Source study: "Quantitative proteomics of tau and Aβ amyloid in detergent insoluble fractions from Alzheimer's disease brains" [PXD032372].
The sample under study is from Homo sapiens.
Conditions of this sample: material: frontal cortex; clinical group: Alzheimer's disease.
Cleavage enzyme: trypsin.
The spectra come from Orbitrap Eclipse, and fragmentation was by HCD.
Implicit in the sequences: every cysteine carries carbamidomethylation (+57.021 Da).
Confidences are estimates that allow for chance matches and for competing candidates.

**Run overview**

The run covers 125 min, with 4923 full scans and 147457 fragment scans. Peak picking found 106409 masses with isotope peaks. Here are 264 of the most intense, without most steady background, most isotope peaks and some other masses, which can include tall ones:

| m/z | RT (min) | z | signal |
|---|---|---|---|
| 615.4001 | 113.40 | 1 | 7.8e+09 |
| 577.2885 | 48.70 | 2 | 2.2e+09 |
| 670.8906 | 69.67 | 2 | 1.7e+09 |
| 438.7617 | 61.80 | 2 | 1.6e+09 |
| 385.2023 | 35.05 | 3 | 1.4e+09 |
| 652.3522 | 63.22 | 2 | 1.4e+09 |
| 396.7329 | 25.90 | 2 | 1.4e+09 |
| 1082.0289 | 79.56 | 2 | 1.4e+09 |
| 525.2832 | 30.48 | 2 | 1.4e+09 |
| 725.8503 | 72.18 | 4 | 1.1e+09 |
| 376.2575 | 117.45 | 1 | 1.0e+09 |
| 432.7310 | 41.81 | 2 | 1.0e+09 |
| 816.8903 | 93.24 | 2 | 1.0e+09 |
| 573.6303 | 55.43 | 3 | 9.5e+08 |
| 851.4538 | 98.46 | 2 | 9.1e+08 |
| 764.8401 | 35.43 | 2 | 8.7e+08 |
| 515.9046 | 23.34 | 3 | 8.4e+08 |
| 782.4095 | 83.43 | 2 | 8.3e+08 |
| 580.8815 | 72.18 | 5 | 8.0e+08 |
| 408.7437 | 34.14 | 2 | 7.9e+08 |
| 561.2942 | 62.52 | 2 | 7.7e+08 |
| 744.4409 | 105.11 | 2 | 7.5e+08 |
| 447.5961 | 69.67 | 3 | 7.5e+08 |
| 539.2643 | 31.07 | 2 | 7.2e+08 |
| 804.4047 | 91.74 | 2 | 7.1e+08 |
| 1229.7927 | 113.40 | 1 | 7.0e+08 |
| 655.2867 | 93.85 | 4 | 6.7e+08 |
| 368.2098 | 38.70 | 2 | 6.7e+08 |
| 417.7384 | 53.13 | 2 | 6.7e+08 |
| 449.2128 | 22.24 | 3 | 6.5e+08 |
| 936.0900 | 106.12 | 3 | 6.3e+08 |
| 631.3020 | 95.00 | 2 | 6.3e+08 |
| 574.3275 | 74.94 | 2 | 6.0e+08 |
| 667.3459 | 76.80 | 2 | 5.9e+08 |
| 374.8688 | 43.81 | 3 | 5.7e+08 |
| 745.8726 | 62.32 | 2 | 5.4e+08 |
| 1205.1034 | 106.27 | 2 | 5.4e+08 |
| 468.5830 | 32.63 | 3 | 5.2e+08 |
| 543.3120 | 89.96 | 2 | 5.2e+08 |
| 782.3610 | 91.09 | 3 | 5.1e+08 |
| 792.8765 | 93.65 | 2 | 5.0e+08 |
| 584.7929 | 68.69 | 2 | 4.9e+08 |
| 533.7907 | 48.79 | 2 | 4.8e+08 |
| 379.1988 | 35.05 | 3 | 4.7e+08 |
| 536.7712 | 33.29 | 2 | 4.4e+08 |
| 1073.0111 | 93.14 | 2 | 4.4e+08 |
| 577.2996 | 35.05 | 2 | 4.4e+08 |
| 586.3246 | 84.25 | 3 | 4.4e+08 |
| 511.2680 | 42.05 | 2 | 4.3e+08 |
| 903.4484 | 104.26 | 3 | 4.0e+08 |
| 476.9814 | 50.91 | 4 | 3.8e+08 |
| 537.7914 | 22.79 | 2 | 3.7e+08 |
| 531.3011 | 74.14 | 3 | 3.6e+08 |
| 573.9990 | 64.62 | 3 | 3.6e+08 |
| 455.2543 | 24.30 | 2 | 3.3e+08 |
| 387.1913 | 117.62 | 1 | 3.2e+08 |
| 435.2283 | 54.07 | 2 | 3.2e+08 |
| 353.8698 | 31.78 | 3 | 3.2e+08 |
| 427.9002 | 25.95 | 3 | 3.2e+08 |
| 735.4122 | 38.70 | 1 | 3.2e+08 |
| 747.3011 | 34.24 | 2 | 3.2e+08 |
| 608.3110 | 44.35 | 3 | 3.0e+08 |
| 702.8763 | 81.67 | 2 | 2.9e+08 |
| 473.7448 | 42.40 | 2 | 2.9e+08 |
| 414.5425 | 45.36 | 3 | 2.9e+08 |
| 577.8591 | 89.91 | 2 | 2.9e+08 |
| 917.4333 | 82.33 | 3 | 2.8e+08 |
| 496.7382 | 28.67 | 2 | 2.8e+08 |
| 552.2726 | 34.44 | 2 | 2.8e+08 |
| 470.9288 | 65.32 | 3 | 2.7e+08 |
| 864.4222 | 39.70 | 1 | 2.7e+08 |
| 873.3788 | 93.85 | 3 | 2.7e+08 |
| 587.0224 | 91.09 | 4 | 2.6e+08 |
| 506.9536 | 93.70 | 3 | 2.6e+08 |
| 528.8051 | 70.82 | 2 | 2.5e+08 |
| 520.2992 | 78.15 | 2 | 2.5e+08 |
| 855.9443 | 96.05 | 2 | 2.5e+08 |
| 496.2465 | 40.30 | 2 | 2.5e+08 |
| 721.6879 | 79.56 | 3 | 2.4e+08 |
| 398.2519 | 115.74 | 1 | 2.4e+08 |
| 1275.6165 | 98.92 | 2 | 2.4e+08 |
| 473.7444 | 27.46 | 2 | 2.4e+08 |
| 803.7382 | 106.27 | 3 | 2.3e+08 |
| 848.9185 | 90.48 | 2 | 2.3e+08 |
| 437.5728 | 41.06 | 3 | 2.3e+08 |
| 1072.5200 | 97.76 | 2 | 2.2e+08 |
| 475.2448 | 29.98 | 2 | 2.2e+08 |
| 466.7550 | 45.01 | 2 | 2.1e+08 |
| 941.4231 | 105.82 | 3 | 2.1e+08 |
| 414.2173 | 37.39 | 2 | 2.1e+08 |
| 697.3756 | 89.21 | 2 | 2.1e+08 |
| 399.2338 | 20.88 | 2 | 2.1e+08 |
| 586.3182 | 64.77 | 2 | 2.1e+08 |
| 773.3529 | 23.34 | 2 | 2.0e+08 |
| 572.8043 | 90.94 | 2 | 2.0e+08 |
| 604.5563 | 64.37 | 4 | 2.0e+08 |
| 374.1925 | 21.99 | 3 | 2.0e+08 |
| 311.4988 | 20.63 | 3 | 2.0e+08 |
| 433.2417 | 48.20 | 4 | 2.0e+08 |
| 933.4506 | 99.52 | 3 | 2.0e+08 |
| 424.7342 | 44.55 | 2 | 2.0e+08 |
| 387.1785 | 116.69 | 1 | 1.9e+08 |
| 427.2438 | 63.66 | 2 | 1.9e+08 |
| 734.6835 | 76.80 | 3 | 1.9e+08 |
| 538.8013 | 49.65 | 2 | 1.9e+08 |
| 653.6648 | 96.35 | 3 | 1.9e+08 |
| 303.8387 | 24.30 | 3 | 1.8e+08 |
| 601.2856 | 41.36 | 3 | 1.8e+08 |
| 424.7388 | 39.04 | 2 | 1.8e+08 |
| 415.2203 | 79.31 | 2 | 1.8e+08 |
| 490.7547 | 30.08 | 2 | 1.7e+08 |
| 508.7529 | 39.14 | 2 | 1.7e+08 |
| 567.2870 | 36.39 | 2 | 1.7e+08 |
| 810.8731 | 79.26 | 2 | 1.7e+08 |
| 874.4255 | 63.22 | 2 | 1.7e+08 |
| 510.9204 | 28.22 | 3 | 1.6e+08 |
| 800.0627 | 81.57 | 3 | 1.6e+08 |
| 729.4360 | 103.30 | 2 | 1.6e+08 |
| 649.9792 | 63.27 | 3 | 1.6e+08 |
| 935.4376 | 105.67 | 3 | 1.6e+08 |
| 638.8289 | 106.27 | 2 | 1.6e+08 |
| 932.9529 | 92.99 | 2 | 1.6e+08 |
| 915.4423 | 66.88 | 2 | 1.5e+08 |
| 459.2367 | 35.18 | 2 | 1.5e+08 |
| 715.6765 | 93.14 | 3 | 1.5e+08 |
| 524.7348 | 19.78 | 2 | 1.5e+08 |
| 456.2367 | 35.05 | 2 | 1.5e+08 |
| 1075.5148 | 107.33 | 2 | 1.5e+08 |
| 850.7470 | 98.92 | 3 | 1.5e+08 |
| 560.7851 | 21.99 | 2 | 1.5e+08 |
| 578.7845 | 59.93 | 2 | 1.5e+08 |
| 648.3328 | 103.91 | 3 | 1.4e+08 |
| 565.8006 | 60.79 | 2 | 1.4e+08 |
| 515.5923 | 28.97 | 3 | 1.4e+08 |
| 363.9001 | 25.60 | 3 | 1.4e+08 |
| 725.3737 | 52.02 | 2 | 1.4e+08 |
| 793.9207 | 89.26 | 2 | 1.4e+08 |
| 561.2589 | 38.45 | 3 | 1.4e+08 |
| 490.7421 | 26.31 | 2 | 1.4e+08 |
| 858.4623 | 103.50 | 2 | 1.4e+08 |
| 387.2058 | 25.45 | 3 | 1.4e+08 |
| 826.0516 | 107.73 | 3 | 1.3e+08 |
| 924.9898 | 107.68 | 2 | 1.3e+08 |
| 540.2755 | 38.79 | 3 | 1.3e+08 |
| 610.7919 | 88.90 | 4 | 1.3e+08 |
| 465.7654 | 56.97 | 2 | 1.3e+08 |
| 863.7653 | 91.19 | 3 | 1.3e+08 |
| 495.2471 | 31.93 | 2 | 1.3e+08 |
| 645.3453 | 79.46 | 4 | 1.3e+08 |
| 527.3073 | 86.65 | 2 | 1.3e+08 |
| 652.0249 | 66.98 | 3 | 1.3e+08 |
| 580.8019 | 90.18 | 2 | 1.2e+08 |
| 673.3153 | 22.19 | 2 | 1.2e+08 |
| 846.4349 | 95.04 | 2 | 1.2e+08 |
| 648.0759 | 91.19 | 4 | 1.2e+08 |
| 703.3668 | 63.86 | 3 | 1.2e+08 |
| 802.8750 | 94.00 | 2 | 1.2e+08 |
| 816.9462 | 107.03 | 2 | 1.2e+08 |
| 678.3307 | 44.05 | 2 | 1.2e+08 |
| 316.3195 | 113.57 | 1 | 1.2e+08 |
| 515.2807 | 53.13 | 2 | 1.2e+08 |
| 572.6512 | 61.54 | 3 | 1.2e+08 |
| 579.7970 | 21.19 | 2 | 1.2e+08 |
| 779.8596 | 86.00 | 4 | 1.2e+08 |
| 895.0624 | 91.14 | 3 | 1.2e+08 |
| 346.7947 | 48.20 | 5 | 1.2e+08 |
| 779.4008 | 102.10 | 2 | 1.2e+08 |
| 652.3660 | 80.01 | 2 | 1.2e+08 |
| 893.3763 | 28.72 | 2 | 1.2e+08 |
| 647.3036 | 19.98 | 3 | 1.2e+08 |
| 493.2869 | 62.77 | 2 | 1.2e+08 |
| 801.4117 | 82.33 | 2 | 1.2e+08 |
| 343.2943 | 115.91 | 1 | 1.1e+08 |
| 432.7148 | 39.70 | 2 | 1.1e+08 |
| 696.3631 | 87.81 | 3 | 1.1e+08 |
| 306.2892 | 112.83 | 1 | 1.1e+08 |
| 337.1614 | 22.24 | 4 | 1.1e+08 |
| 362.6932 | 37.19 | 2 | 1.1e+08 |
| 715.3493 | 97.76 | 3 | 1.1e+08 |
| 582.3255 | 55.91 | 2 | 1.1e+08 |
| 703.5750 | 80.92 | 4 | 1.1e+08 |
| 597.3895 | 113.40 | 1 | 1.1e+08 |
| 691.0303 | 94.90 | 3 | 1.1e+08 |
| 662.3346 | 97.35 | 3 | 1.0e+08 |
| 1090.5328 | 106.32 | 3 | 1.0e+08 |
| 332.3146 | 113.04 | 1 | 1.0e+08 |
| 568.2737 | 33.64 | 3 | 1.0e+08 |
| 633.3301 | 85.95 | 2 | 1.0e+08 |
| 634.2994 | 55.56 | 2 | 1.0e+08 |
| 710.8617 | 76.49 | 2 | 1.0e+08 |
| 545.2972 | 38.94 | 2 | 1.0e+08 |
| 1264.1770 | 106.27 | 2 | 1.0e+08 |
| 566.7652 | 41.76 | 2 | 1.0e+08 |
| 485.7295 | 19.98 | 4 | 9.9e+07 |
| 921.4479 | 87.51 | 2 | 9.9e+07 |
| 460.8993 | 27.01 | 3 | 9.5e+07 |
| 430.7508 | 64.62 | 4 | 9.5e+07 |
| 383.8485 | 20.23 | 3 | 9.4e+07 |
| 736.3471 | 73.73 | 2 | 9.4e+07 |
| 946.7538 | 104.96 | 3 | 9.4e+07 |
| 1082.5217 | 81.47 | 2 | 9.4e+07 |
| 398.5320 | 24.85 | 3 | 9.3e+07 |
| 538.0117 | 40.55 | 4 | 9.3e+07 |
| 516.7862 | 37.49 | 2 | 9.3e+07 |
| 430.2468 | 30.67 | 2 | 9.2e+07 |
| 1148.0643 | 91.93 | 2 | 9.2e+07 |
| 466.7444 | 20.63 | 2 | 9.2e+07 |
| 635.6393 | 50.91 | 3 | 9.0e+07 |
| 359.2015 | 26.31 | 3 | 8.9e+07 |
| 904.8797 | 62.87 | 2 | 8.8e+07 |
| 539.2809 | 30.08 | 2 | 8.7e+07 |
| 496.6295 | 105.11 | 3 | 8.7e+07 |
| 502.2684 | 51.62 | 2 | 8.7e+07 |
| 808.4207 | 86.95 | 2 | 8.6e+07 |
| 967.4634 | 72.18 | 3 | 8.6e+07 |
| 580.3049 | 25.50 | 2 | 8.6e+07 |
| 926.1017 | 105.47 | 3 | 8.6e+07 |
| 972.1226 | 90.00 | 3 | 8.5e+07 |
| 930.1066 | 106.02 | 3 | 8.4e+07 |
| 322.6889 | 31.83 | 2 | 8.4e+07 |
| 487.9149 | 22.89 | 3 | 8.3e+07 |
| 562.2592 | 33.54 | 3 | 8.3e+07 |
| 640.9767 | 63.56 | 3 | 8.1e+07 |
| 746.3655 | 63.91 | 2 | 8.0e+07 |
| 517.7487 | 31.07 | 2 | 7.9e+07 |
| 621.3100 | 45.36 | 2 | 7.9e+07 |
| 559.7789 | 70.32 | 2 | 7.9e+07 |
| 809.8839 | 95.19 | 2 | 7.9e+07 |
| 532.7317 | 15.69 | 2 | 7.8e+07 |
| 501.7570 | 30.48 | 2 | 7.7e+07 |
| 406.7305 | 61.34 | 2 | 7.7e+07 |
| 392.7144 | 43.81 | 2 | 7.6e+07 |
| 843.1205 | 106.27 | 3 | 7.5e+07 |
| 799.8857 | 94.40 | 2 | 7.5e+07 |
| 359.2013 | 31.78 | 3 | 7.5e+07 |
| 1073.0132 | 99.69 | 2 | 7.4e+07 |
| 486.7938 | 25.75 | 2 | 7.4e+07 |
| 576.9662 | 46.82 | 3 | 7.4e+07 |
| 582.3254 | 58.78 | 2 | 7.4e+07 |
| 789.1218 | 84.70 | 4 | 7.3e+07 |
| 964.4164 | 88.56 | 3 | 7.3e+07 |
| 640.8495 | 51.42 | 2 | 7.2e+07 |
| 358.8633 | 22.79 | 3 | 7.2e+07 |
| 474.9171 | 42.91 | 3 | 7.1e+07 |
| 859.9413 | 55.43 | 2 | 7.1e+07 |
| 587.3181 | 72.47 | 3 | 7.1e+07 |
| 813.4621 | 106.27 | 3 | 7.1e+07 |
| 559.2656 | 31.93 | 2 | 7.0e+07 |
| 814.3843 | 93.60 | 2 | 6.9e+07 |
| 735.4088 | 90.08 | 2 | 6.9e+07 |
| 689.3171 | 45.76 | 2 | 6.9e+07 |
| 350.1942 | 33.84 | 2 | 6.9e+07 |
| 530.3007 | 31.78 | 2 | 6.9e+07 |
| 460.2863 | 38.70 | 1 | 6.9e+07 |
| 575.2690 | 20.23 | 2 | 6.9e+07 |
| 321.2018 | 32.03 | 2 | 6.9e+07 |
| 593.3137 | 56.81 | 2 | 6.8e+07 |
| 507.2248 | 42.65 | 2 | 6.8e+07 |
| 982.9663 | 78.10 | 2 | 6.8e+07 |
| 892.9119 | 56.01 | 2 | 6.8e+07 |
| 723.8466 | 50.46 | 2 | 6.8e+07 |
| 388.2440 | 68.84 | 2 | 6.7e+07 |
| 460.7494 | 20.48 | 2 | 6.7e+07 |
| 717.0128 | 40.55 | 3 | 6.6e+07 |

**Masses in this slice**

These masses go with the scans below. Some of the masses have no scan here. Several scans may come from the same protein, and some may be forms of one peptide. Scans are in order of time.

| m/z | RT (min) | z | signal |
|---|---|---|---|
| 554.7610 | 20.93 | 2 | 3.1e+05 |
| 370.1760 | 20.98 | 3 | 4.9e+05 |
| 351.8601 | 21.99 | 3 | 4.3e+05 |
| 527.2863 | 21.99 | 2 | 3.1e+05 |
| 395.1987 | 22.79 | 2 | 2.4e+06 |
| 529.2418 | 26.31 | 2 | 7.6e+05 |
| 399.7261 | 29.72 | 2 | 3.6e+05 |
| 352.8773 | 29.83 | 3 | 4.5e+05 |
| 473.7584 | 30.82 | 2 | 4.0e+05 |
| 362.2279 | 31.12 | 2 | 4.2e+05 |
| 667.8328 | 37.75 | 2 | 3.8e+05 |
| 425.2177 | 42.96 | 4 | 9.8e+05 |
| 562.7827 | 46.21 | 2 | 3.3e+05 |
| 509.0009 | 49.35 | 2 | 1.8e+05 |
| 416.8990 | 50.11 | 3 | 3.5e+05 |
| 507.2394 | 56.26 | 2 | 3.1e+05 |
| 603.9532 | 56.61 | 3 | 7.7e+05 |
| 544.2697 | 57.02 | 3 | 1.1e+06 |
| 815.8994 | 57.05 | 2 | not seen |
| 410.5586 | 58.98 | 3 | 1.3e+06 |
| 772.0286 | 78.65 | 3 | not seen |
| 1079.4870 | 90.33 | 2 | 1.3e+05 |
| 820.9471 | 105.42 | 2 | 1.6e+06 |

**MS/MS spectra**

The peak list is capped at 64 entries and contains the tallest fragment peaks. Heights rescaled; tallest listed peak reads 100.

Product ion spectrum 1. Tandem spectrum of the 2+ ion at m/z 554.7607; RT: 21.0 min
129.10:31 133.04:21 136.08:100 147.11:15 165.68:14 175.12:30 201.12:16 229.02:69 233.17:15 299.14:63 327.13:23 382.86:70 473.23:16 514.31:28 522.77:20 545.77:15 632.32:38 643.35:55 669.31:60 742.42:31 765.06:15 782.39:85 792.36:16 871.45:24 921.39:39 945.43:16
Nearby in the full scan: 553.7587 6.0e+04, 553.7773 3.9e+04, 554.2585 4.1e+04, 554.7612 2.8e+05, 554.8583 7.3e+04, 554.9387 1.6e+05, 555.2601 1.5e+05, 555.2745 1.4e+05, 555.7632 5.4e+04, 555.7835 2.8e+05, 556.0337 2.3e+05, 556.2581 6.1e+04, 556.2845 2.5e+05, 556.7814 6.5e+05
Fragment matches:
175.12,y1
669.31,y5
782.39,y6
473.23,y7(2+)
327.13,b2
299.14,a2
136.08,imm(Y)
ID: YYINHNER
Confidence: high, 95%
Protein: Pleckstrin homology domain-containing family A member 5 (PLEKHA5, Q9HAU0)

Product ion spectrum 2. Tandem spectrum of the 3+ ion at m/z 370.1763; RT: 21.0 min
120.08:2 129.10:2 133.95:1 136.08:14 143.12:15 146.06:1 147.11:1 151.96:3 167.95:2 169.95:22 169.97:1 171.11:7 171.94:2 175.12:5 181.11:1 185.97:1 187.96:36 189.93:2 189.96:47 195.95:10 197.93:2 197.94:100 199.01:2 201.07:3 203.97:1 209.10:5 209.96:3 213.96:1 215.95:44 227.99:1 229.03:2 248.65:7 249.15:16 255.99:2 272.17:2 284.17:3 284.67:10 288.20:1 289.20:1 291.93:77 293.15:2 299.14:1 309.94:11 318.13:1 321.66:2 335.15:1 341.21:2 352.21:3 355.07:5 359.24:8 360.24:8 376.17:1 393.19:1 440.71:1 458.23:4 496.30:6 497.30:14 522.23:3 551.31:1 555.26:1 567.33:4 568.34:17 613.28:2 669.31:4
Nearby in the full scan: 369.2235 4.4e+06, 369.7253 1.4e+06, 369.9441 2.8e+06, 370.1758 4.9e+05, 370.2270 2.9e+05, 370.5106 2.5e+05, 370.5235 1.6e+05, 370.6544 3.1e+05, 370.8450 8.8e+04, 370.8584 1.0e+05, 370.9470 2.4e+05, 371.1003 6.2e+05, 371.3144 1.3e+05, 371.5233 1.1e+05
Fragment matches:
175.12,y1
555.26,y4
669.31,y5
335.15,y5(2+)
299.14,a2
136.08,imm(Y)
ID: YYINHNER
Confidence: high, 90%
Protein: Pleckstrin homology domain-containing family A member 5 (PLEKHA5, Q9HAU0)

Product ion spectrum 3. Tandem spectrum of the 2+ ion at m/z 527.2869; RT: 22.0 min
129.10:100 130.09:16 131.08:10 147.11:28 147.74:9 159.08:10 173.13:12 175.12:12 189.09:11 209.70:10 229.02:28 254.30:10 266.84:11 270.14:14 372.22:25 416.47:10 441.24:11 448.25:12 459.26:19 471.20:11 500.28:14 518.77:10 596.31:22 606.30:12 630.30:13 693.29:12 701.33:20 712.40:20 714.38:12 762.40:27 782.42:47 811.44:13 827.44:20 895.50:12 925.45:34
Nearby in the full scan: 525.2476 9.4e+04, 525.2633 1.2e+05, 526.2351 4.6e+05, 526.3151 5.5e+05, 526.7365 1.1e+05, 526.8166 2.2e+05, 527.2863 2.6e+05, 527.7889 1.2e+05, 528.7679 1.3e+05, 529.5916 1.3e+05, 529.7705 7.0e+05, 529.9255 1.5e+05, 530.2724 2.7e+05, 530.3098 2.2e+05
Fragment matches:
147.11,y1
372.22,y3
459.26,y4
596.31,y5
782.42,y7
895.50,y8
448.25,y8(2+)
159.08,b2
129.10,y1-H2O
130.09,y1-NH3
441.24,y4-H2O
131.08,a2
518.77,precursor-NH3(2+)
ID: ASISVHSPQK
Confidence: very high, 99%
Protein: A-kinase anchor protein 10, mitochondrial (AKAP10, O43572)

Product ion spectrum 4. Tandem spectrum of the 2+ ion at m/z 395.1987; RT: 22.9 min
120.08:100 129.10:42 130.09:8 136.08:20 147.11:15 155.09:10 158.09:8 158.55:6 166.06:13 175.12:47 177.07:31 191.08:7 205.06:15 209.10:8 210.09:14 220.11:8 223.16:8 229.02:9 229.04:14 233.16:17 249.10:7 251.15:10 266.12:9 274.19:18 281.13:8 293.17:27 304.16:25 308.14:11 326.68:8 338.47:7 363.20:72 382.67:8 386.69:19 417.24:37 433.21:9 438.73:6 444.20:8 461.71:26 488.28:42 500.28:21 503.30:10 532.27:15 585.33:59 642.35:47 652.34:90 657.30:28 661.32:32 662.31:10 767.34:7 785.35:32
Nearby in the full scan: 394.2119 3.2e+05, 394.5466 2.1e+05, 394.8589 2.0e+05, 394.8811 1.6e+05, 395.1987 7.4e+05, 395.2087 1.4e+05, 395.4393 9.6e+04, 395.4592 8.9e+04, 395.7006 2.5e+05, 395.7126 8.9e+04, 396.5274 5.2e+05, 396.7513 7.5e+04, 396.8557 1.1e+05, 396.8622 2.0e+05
Fragment matches:
175.12,y1
304.16,y2
417.24,y3
488.28,y4
585.33,y5
293.17,y5(2+)
642.35,y6
205.06,b2
158.09,y1-NH3
177.07,a2
363.20,precursor-CH4SO(2+)
386.69,precursor-NH3(2+)
ID: M[Oxidation]GPAIER
Confidence: very high, 98%
Protein: Heterogeneous nuclear ribonucleoprotein M (HNRNPM, P52272) (or a close relative)

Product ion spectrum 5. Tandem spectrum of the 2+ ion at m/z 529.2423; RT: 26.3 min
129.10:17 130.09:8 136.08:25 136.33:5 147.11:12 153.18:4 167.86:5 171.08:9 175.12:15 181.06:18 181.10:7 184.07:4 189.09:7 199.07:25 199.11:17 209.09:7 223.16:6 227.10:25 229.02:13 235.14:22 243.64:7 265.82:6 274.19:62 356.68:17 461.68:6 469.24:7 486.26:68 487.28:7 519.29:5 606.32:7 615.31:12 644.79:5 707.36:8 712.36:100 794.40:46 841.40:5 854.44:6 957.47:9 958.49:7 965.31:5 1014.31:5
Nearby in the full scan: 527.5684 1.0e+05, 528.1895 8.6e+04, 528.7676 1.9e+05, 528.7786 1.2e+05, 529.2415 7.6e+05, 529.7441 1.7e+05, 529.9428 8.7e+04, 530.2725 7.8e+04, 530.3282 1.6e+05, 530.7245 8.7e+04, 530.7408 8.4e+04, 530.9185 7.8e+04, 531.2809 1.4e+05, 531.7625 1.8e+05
Fragment matches:
175.12,y1
274.19,y2
486.26,y4
243.64,y4(2+)
615.31,y5
712.36,y6
356.68,y6(2+)
841.40,y7
469.24,y4-NH3
199.07,b2-H2O
189.09,a2
199.11,internal EP-CO
209.09,internal EP-H2O
227.10,internal EP
ID: ESEPEPDVR
Confidence: very high, 99%
Protein: A-kinase anchor protein 10, mitochondrial (AKAP10, O43572)

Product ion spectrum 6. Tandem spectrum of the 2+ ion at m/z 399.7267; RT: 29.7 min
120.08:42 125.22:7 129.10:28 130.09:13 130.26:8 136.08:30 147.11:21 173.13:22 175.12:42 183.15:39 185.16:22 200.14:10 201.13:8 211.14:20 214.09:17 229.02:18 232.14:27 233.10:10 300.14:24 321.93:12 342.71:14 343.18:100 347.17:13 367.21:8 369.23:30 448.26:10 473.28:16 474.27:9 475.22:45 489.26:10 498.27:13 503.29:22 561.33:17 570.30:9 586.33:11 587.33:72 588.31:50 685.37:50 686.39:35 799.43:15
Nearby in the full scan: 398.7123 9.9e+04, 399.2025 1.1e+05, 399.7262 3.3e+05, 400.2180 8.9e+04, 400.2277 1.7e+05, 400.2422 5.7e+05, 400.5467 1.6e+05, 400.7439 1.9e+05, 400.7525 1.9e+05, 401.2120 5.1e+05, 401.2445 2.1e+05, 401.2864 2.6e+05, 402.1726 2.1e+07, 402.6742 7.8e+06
Fragment matches:
175.12,y1
232.14,y2
475.22,y4
588.31,y5
685.37,y6
343.18,y6(2+)
211.14,b2
570.30,y5-H2O
183.15,a2
ID: LPLENGR
Confidence: moderate, 80%
Protein: Glycerol-3-phosphate phosphatase (PGP, A6NDG6), if the peptide is right

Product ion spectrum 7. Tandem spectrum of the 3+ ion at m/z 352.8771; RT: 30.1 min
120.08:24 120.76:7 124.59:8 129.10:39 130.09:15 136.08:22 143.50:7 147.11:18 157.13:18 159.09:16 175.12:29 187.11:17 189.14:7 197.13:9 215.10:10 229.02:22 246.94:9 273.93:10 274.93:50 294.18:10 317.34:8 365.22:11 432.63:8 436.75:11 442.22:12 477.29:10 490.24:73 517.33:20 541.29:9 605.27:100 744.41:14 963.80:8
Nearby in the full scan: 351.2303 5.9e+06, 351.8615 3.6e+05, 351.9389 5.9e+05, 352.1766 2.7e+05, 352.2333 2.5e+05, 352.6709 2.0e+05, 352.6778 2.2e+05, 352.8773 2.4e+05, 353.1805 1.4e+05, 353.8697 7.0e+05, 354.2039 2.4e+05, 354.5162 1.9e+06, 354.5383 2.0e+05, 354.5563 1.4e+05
Fragment matches: -
ID: none found

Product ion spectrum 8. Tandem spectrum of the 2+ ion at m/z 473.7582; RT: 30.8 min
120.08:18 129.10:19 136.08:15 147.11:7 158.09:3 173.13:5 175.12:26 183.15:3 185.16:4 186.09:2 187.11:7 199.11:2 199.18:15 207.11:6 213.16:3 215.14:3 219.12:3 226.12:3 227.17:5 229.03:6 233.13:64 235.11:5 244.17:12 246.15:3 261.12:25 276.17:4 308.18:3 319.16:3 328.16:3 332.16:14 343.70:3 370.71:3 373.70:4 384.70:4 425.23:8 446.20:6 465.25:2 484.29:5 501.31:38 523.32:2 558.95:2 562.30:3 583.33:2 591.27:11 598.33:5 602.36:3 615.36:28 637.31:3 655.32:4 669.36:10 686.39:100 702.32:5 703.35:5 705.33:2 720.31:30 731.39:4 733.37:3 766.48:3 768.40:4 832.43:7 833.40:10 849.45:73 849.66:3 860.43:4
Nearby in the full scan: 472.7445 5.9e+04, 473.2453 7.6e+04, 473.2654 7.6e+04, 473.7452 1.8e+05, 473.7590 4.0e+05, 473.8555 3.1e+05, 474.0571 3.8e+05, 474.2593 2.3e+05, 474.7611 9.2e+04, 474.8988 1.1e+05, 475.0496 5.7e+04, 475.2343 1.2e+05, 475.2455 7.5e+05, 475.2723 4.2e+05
Fragment matches:
175.12,y1
501.31,y4
615.36,y5
308.18,y5(2+)
686.39,y6
343.70,y6(2+)
849.45,y7
425.23,y7(2+)
261.12,b2
332.16,b3
446.20,b4
158.09,y1-NH3
484.29,y4-NH3
598.33,y5-NH3
669.36,y6-NH3
832.43,y7-NH3
233.13,a2
465.25,precursor-NH3(2+)
186.09,internal AN
199.11,internal PT
207.11,internal YA-CO
235.11,internal YA
136.08,imm(Y)
ID: PYANPTKR
Confidence: very high, 98%
Protein: Heterogeneous nuclear ribonucleoprotein M (HNRNPM, P52272)

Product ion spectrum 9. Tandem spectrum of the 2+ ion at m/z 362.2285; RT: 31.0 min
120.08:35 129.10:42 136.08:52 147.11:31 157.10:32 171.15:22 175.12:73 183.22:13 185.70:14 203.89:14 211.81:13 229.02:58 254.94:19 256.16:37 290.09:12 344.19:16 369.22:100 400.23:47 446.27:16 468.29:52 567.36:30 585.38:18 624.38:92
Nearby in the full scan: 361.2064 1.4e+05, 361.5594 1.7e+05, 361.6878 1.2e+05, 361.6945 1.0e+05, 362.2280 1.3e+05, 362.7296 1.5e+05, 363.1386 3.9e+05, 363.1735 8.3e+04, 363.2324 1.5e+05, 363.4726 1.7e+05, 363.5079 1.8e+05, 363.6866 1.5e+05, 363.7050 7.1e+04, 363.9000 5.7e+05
Fragment matches:
175.12,y1
369.22,y3
468.29,y4
567.36,y5
624.38,y6
157.10,b2
256.16,b3
129.10,a2
ID: VGVVPPR
Confidence: very high, 99%
Protein: Pleckstrin homology domain-containing family A member 5 (PLEKHA5, Q9HAU0) (or a close relative)

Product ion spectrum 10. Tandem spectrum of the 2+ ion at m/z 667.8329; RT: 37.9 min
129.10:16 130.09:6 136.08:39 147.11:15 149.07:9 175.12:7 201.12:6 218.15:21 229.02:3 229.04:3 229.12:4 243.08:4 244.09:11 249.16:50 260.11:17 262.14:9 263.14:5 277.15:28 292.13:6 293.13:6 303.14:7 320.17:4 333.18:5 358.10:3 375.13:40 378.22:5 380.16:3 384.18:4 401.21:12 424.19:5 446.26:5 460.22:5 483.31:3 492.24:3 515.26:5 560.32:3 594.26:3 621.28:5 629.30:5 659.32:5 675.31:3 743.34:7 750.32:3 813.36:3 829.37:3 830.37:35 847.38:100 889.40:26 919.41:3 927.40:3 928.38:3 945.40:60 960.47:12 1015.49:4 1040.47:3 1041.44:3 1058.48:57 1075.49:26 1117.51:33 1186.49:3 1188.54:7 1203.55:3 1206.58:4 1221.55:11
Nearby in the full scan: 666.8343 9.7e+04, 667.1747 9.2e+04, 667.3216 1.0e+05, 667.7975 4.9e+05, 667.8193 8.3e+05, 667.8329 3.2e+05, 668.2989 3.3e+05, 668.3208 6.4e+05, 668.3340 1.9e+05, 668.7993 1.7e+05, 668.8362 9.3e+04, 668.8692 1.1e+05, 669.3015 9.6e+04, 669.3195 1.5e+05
Fragment matches:
147.11,y1
218.15,y2
333.18,y3
446.26,y4
1015.49,y9
320.17,b2
675.31,b5
889.40,b7
1117.51,b9
129.10,y1-H2O
130.09,y1-NH3
201.12,y2-NH3
303.14,b2-NH3
659.32,precursor-NH3(2+)
136.08,imm(Y)
ID: YRPEEVDIDAK
Confidence: very high, 99%
Protein: Pleckstrin homology domain-containing family A member 5 (PLEKHA5, Q9HAU0)
Probable second peptide in the scan: MQDIPEETESR [z=2] - y1 175.12, b2 260.11, b3 375.13, y4 492.24, y5 621.28, y7 847.38, y8 960.47, y9 1075.49, y10 1203.55

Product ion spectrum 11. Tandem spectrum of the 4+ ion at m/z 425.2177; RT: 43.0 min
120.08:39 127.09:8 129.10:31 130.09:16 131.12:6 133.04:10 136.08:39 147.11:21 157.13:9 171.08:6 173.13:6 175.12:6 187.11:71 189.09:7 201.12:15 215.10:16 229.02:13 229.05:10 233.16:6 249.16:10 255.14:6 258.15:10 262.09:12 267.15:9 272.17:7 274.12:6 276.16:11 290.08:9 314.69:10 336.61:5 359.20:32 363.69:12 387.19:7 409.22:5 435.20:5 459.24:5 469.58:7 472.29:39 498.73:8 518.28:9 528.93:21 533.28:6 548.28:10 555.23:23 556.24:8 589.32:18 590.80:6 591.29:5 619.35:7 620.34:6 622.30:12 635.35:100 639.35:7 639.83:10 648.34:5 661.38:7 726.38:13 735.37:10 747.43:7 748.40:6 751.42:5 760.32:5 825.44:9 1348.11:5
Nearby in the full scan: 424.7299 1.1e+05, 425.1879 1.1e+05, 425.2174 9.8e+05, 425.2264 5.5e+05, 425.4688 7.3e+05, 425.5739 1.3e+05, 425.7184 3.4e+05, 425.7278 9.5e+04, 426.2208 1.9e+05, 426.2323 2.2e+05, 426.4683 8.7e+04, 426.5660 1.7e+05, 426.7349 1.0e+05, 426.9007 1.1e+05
Fragment matches:
147.11,y1
276.16,y2
518.28,y4
589.32,y5
726.38,y6
363.69,y6(2+)
825.44,y7
648.34,y11(2+)
528.93,y13(3+)
274.12,b2
129.10,y1-H2O
130.09,y1-NH3
258.15,y2-H2O
387.19,y3-H2O
639.35,y11-H2O(2+)
639.83,y11-NH3(2+)
133.04,imm(C(cam))
ID: LCEQDKVVHALEEK
Confidence: very high, 99%
Protein: Pleckstrin homology domain-containing family A member 5 (PLEKHA5, Q9HAU0)

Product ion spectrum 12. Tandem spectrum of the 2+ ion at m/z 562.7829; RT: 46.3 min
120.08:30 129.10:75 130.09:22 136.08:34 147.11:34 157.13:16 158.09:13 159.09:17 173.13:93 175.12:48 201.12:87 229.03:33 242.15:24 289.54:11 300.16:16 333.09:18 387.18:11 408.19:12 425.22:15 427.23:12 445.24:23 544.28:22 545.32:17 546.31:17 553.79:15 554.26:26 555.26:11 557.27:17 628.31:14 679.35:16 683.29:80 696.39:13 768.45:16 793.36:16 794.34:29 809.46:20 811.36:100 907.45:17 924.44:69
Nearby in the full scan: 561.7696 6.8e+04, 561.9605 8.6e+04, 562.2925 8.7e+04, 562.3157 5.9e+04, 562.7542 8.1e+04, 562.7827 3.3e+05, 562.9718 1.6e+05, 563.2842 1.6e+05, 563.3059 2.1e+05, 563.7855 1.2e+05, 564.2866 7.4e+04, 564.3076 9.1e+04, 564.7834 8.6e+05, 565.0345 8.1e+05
Fragment matches:
175.12,y1
425.22,y3
554.26,y4
683.29,y5
811.36,y6
924.44,y7
201.12,b2
158.09,y1-NH3
408.19,y3-NH3
793.36,y6-H2O
794.34,y6-NH3
173.13,a2
242.15,internal LQ
136.08,imm(Y)
ID: SLLQEESYR
Confidence: very high, 99%
Protein: Ankyrin repeat and SOCS box protein 1 (ASB1, Q9Y576)

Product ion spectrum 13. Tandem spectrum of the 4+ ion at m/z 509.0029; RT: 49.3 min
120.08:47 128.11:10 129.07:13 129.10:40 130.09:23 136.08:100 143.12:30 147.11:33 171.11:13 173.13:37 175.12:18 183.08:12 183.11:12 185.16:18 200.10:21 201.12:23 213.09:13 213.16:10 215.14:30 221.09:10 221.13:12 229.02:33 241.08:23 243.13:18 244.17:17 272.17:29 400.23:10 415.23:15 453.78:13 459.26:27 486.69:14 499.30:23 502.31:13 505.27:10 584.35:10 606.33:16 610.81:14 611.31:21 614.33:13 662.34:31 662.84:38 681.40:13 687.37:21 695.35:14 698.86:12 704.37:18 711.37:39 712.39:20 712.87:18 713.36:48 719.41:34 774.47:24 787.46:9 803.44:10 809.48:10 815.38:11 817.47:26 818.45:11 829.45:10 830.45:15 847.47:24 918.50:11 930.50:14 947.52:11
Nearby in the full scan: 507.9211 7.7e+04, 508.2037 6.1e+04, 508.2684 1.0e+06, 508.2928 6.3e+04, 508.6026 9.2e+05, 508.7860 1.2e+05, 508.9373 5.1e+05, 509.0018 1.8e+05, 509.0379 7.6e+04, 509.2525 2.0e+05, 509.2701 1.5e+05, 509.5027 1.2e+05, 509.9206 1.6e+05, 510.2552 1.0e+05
Fragment matches:
175.12,y1
272.17,y2
400.23,y3
499.30,y4
614.33,y5
711.37,y6
221.09,b2
136.08,imm(Y)
ID: YGADVDVNHHLTPDVQPR
Confidence: high, 90%
Protein: Ankyrin repeat and SOCS box protein 1 (ASB1, Q9Y576)
Probable second peptide in the scan: VAQLTNFPK [z=2] - y1 147.11, b2 171.11, y2 244.17, y4 505.27, y5 606.33, y6 719.41, y7 847.47, y8 918.50

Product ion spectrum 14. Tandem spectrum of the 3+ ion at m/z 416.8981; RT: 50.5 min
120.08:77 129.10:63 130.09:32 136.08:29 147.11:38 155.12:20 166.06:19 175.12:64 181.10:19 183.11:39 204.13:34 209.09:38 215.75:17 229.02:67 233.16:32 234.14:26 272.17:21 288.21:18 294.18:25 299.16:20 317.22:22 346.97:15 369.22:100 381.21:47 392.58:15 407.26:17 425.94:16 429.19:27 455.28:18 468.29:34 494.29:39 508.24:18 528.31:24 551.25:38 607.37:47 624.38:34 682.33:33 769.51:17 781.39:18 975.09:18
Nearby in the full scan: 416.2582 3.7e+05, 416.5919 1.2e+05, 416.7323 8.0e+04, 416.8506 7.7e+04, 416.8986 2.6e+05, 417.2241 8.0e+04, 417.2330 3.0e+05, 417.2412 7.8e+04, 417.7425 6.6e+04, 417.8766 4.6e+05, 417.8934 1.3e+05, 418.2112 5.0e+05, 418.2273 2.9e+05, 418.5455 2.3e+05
Against scan 9, the neutral mass is about 525.23 Da heavier. Shared peaks include scan 9's y1, y3, y4 and y6. Moved by the same mass: that scan's b2 to 682.33 (b7 here), b3 to 781.39 (b8 here).
Fragment matches:
175.12,y1
272.17,y2
369.22,y3
468.29,y4
624.38,y6
429.19,b4
682.33,b7
781.39,b8
508.24,b5-H2O
294.18,internal VPP
120.08,imm(F)
ID: GSHFPVGVVPPR
Confidence: very high, 99%
Protein: Pleckstrin homology domain-containing family A member 5 (PLEKHA5, Q9HAU0)

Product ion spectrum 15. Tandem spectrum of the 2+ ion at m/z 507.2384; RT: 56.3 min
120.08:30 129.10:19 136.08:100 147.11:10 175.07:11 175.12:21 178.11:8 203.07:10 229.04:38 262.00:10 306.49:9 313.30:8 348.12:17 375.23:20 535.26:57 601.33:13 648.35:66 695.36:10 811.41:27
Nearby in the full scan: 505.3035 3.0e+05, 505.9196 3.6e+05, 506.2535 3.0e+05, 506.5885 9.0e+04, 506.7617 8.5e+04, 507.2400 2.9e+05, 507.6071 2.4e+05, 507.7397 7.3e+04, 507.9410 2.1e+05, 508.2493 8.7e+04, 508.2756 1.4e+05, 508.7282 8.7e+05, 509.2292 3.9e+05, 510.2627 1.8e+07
Fragment matches:
175.12,y1
375.23,y3
535.26,y4
648.35,y5
811.41,y6
203.07,b2
348.12,b3-H2O
175.07,a2
136.08,imm(Y)
ID: DSYLCLSR
Confidence: very high, 99%
Protein: Leucine-rich repeat LGI family member 3 (LGI3, Q8N145)

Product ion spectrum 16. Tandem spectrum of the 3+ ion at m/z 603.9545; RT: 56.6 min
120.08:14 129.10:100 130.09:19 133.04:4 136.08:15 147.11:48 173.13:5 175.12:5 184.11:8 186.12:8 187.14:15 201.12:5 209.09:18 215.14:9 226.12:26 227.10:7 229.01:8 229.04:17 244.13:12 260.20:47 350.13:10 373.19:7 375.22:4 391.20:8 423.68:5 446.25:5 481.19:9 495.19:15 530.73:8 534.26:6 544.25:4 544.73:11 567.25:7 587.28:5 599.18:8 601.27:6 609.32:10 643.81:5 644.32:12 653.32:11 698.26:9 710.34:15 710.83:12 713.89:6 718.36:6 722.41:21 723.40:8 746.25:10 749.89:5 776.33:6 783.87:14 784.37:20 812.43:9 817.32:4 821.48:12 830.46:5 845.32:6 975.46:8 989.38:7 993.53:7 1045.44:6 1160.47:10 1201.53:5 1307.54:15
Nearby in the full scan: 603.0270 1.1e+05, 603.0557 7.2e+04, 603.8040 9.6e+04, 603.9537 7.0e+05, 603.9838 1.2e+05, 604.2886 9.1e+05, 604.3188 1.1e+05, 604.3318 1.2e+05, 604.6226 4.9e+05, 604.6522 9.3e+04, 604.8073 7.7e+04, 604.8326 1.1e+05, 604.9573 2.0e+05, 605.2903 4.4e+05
Fragment matches:
147.11,y1
260.20,y2
375.22,y3
446.25,y4
609.32,y5
722.41,y6
821.48,y7
710.34,y12(2+)
783.87,y13(2+)
244.13,b2
391.20,b3
989.38,b8
495.19,b8(2+)
544.73,b9(2+)
1201.53,b10
601.27,b10(2+)
129.10,y1-H2O
130.09,y1-NH3
643.81,y11-H2O(2+)
226.12,b2-H2O
227.10,b2-NH3
373.19,b3-H2O
350.13,internal YAD
120.08,imm(F)
133.04,imm(C(cam))
136.08,imm(Y)
784.37,y13(2+) isotope
ID: DKFN[Deamidated]ECGHVLYADIK
Confidence: high, 85%
Protein: Heterogeneous nuclear ribonucleoprotein M (HNRNPM, P52272)

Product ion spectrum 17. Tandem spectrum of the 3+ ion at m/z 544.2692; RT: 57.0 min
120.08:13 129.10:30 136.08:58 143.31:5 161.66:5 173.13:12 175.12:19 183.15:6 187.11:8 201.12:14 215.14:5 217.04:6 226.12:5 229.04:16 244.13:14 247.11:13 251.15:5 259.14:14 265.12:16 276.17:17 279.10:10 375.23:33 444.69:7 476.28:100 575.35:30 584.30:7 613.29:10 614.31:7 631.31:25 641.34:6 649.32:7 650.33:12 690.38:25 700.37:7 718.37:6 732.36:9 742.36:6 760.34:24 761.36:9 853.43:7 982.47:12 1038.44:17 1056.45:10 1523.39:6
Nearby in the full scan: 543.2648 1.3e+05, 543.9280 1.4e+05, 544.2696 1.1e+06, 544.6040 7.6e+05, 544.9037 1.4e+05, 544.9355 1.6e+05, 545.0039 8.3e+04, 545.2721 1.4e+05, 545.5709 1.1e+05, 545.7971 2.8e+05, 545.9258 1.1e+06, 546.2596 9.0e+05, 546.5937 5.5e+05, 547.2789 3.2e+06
Fragment matches:
175.12,y1
276.17,y2
375.23,y3
476.28,y4
575.35,y5
690.38,y6
853.43,y7
982.47,y8
649.32,b5
1056.45,b8
259.14,y2-NH3
631.31,b5-H2O
760.34,b6-H2O
1038.44,b8-H2O
265.12,a2
173.13,internal VT-CO
201.12,internal VT
244.13,internal DK
279.10,internal YD
136.08,imm(Y)
ID: EYDKLEYDVTVTR
Confidence: very high, 99%
Protein: Pleckstrin homology domain-containing family A member 5 (PLEKHA5, Q9HAU0)

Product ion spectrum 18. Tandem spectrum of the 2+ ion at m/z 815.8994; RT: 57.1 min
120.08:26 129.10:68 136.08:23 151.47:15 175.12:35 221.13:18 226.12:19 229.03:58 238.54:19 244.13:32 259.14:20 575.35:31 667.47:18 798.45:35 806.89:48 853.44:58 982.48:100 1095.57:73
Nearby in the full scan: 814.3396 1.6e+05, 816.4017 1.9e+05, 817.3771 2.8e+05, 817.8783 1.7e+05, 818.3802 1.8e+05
The same neutral mass as scan 17, in a different charge state and at about the same time. Shared peaks include that scan's y1, y5, y7 and y8.
Fragment matches:
175.12,y1
575.35,y5
853.44,y7
982.48,y8
1095.57,y9
259.14,y2-NH3
806.89,precursor-H2O(2+)
244.13,internal DK
136.08,imm(Y)
ID: EYDKLEYDVTVTR
Confidence: high, 90%
Protein: Pleckstrin homology domain-containing family A member 5 (PLEKHA5, Q9HAU0)

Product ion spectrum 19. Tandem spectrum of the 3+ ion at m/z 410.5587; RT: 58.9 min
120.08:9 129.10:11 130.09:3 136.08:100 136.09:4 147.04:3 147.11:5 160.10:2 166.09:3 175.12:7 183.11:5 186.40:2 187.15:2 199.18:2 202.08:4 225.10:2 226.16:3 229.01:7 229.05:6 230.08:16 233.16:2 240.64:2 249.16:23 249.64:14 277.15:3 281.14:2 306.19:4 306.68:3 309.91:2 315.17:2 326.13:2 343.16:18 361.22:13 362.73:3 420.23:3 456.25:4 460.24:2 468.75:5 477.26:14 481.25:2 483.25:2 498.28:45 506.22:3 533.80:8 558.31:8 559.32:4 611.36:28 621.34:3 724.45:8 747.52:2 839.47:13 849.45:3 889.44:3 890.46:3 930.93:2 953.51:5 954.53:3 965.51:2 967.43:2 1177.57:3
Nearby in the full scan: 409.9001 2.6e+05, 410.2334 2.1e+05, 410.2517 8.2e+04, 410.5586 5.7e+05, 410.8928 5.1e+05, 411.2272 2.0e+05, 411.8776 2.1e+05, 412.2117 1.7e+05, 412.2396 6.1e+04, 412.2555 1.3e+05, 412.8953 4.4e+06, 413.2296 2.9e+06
Fragment matches:
175.12,y1
361.22,y3
498.28,y4
249.64,y4(2+)
611.36,y5
306.19,y5(2+)
724.45,y6
362.73,y6(2+)
839.47,y7
420.23,y7(2+)
953.51,y8
477.26,y8(2+)
533.80,y9(2+)
277.15,b2
506.22,b4
481.25,y4-NH3
240.64,y4-H2O(2+)
468.75,y8-NH3(2+)
249.16,a2
202.08,internal ND-CO
225.10,internal HS
230.08,internal ND
343.16,internal LND
456.25,internal LNDL
136.08,imm(Y)
ID: YLNDLIHSVR
Confidence: very high, 99%
Protein: A-kinase anchor protein 10, mitochondrial (AKAP10, O43572)

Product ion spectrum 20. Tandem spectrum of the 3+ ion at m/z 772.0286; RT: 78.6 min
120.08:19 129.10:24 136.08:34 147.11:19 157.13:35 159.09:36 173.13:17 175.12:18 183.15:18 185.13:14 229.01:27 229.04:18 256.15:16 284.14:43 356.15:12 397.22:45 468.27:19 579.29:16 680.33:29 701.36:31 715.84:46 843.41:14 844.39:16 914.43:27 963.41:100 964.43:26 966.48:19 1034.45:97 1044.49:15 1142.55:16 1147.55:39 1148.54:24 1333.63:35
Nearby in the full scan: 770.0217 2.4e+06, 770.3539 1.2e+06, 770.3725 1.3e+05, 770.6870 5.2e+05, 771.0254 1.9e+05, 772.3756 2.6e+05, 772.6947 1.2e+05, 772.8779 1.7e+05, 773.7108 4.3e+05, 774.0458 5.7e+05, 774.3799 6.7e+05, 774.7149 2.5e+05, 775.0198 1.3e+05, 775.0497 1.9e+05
Fragment matches:
175.12,y1
579.29,y5
680.33,y6
843.41,y7
914.43,y8
701.36,b6
1142.55,b10
120.08,imm(F)
136.08,imm(Y)
159.09,imm(W)
ID: RQSTDLPTGWEEAYTFEGAR
Confidence: high, 90%
Protein: Pleckstrin homology domain-containing family A member 5 (PLEKHA5, Q9HAU0)

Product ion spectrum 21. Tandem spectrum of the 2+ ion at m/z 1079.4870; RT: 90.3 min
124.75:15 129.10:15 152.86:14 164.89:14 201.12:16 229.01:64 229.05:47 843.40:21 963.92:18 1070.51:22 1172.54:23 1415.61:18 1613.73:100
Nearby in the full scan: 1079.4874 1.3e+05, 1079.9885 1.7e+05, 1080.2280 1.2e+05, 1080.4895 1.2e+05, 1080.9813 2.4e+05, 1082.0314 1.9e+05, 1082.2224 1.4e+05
Fragment matches:
843.40,y7
1172.54,y10
1415.61,y12
1613.73,y14
ID: QSTDLPTGWEEAYTFEGAR
Confidence: low, 60%
Protein: Pleckstrin homology domain-containing family A member 5 (PLEKHA5, Q9HAU0), if the peptide is right

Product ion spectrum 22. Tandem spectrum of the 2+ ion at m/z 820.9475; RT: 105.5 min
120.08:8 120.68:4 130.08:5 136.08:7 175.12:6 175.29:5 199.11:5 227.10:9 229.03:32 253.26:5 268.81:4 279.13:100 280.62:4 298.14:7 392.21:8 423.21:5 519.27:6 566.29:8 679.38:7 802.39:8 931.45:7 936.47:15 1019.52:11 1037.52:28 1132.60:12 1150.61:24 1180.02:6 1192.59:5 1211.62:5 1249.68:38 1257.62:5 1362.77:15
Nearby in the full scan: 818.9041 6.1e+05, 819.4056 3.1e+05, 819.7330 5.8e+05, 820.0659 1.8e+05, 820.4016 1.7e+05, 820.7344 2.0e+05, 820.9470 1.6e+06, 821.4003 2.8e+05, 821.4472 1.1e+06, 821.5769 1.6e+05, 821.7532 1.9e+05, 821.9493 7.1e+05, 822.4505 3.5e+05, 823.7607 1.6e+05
Fragment matches:
279.13,y2
392.21,y3
936.47,b8
1037.52,b9
519.27,b9(2+)
1150.61,b10
1249.68,b11
1362.77,b12
1019.52,b9-H2O
1132.60,b10-H2O
136.08,imm(Y)
ID: TLEQVLHDTIVLPY
Confidence: high, 85%
Protein: A-kinase anchor protein 10, mitochondrial (AKAP10, O43572)

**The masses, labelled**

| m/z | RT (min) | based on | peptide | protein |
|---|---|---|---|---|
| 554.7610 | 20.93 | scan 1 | YYINHNER | PLEKHA5 |
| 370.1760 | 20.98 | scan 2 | YYINHNER | PLEKHA5 |
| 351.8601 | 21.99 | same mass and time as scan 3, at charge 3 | ASISVHSPQK | AKAP10 |
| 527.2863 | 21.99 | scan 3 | ASISVHSPQK | AKAP10 |
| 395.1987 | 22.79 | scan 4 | M[Oxidation]GPAIER | HNRNPM (or a close relative) |
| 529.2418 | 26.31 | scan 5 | ESEPEPDVR | AKAP10 |
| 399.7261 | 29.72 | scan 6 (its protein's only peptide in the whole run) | LPLENGR (uncertain) | PGP, if the peptide is right (rests on one peptide) |
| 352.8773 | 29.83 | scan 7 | unassigned | - |
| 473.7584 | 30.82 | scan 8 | PYANPTKR | HNRNPM |
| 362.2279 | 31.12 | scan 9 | VGVVPPR | PLEKHA5 (or a close relative) |
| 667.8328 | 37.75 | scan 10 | YRPEEVDIDAK | PLEKHA5 |
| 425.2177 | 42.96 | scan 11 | LCEQDKVVHALEEK | PLEKHA5 |
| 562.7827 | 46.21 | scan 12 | SLLQEESYR | ASB1 |
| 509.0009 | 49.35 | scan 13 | YGADVDVNHHLTPDVQPR | ASB1 |
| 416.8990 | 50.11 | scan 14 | GSHFPVGVVPPR | PLEKHA5 |
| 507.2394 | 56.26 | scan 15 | DSYLCLSR | LGI3 |
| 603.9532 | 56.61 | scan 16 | DKFN[Deamidated]ECGHVLYADIK | HNRNPM |
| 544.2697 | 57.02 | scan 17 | EYDKLEYDVTVTR | PLEKHA5 |
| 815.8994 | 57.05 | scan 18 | EYDKLEYDVTVTR | PLEKHA5 |
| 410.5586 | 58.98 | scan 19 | YLNDLIHSVR | AKAP10 |
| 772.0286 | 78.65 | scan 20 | RQSTDLPTGWEEAYTFEGAR | PLEKHA5 |
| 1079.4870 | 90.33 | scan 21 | QSTDLPTGWEEAYTFEGAR (uncertain) | PLEKHA5, if the peptide is right |
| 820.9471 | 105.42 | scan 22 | TLEQVLHDTIVLPY | AKAP10 |

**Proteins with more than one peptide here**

- Scans 1, 2, 9, 10, 11, 14, 17, 18 and 20: 7 peptides of Pleckstrin homology domain-containing family A member 5 (PLEKHA5, Q9HAU0). These scans cover residues 53-80, 628-638, 642-655, 721-733 and 841-852 of its 1116 residues. 1 of the peptides could also come from a close relative. Scan 21 may belong here too.
- Scans 3, 5, 19 and 22: 4 peptides of A-kinase anchor protein 10, mitochondrial (AKAP10, O43572). These scans cover residues 46-55, 125-138, 504-513 and 600-608 of its 662 residues.
- Scans 4, 8 and 16: 3 peptides of Heterogeneous nuclear ribonucleoprotein M (HNRNPM, P52272). These scans cover residues 63-70, 518-524 and 671-685 of its 730 residues. 1 of the peptides could also come from a close relative.
- Scans 12 and 13: 2 peptides of Ankyrin repeat and SOCS box protein 1 (ASB1, Q9Y576). These scans cover residues 55-63 and 166-183 of its 335 residues.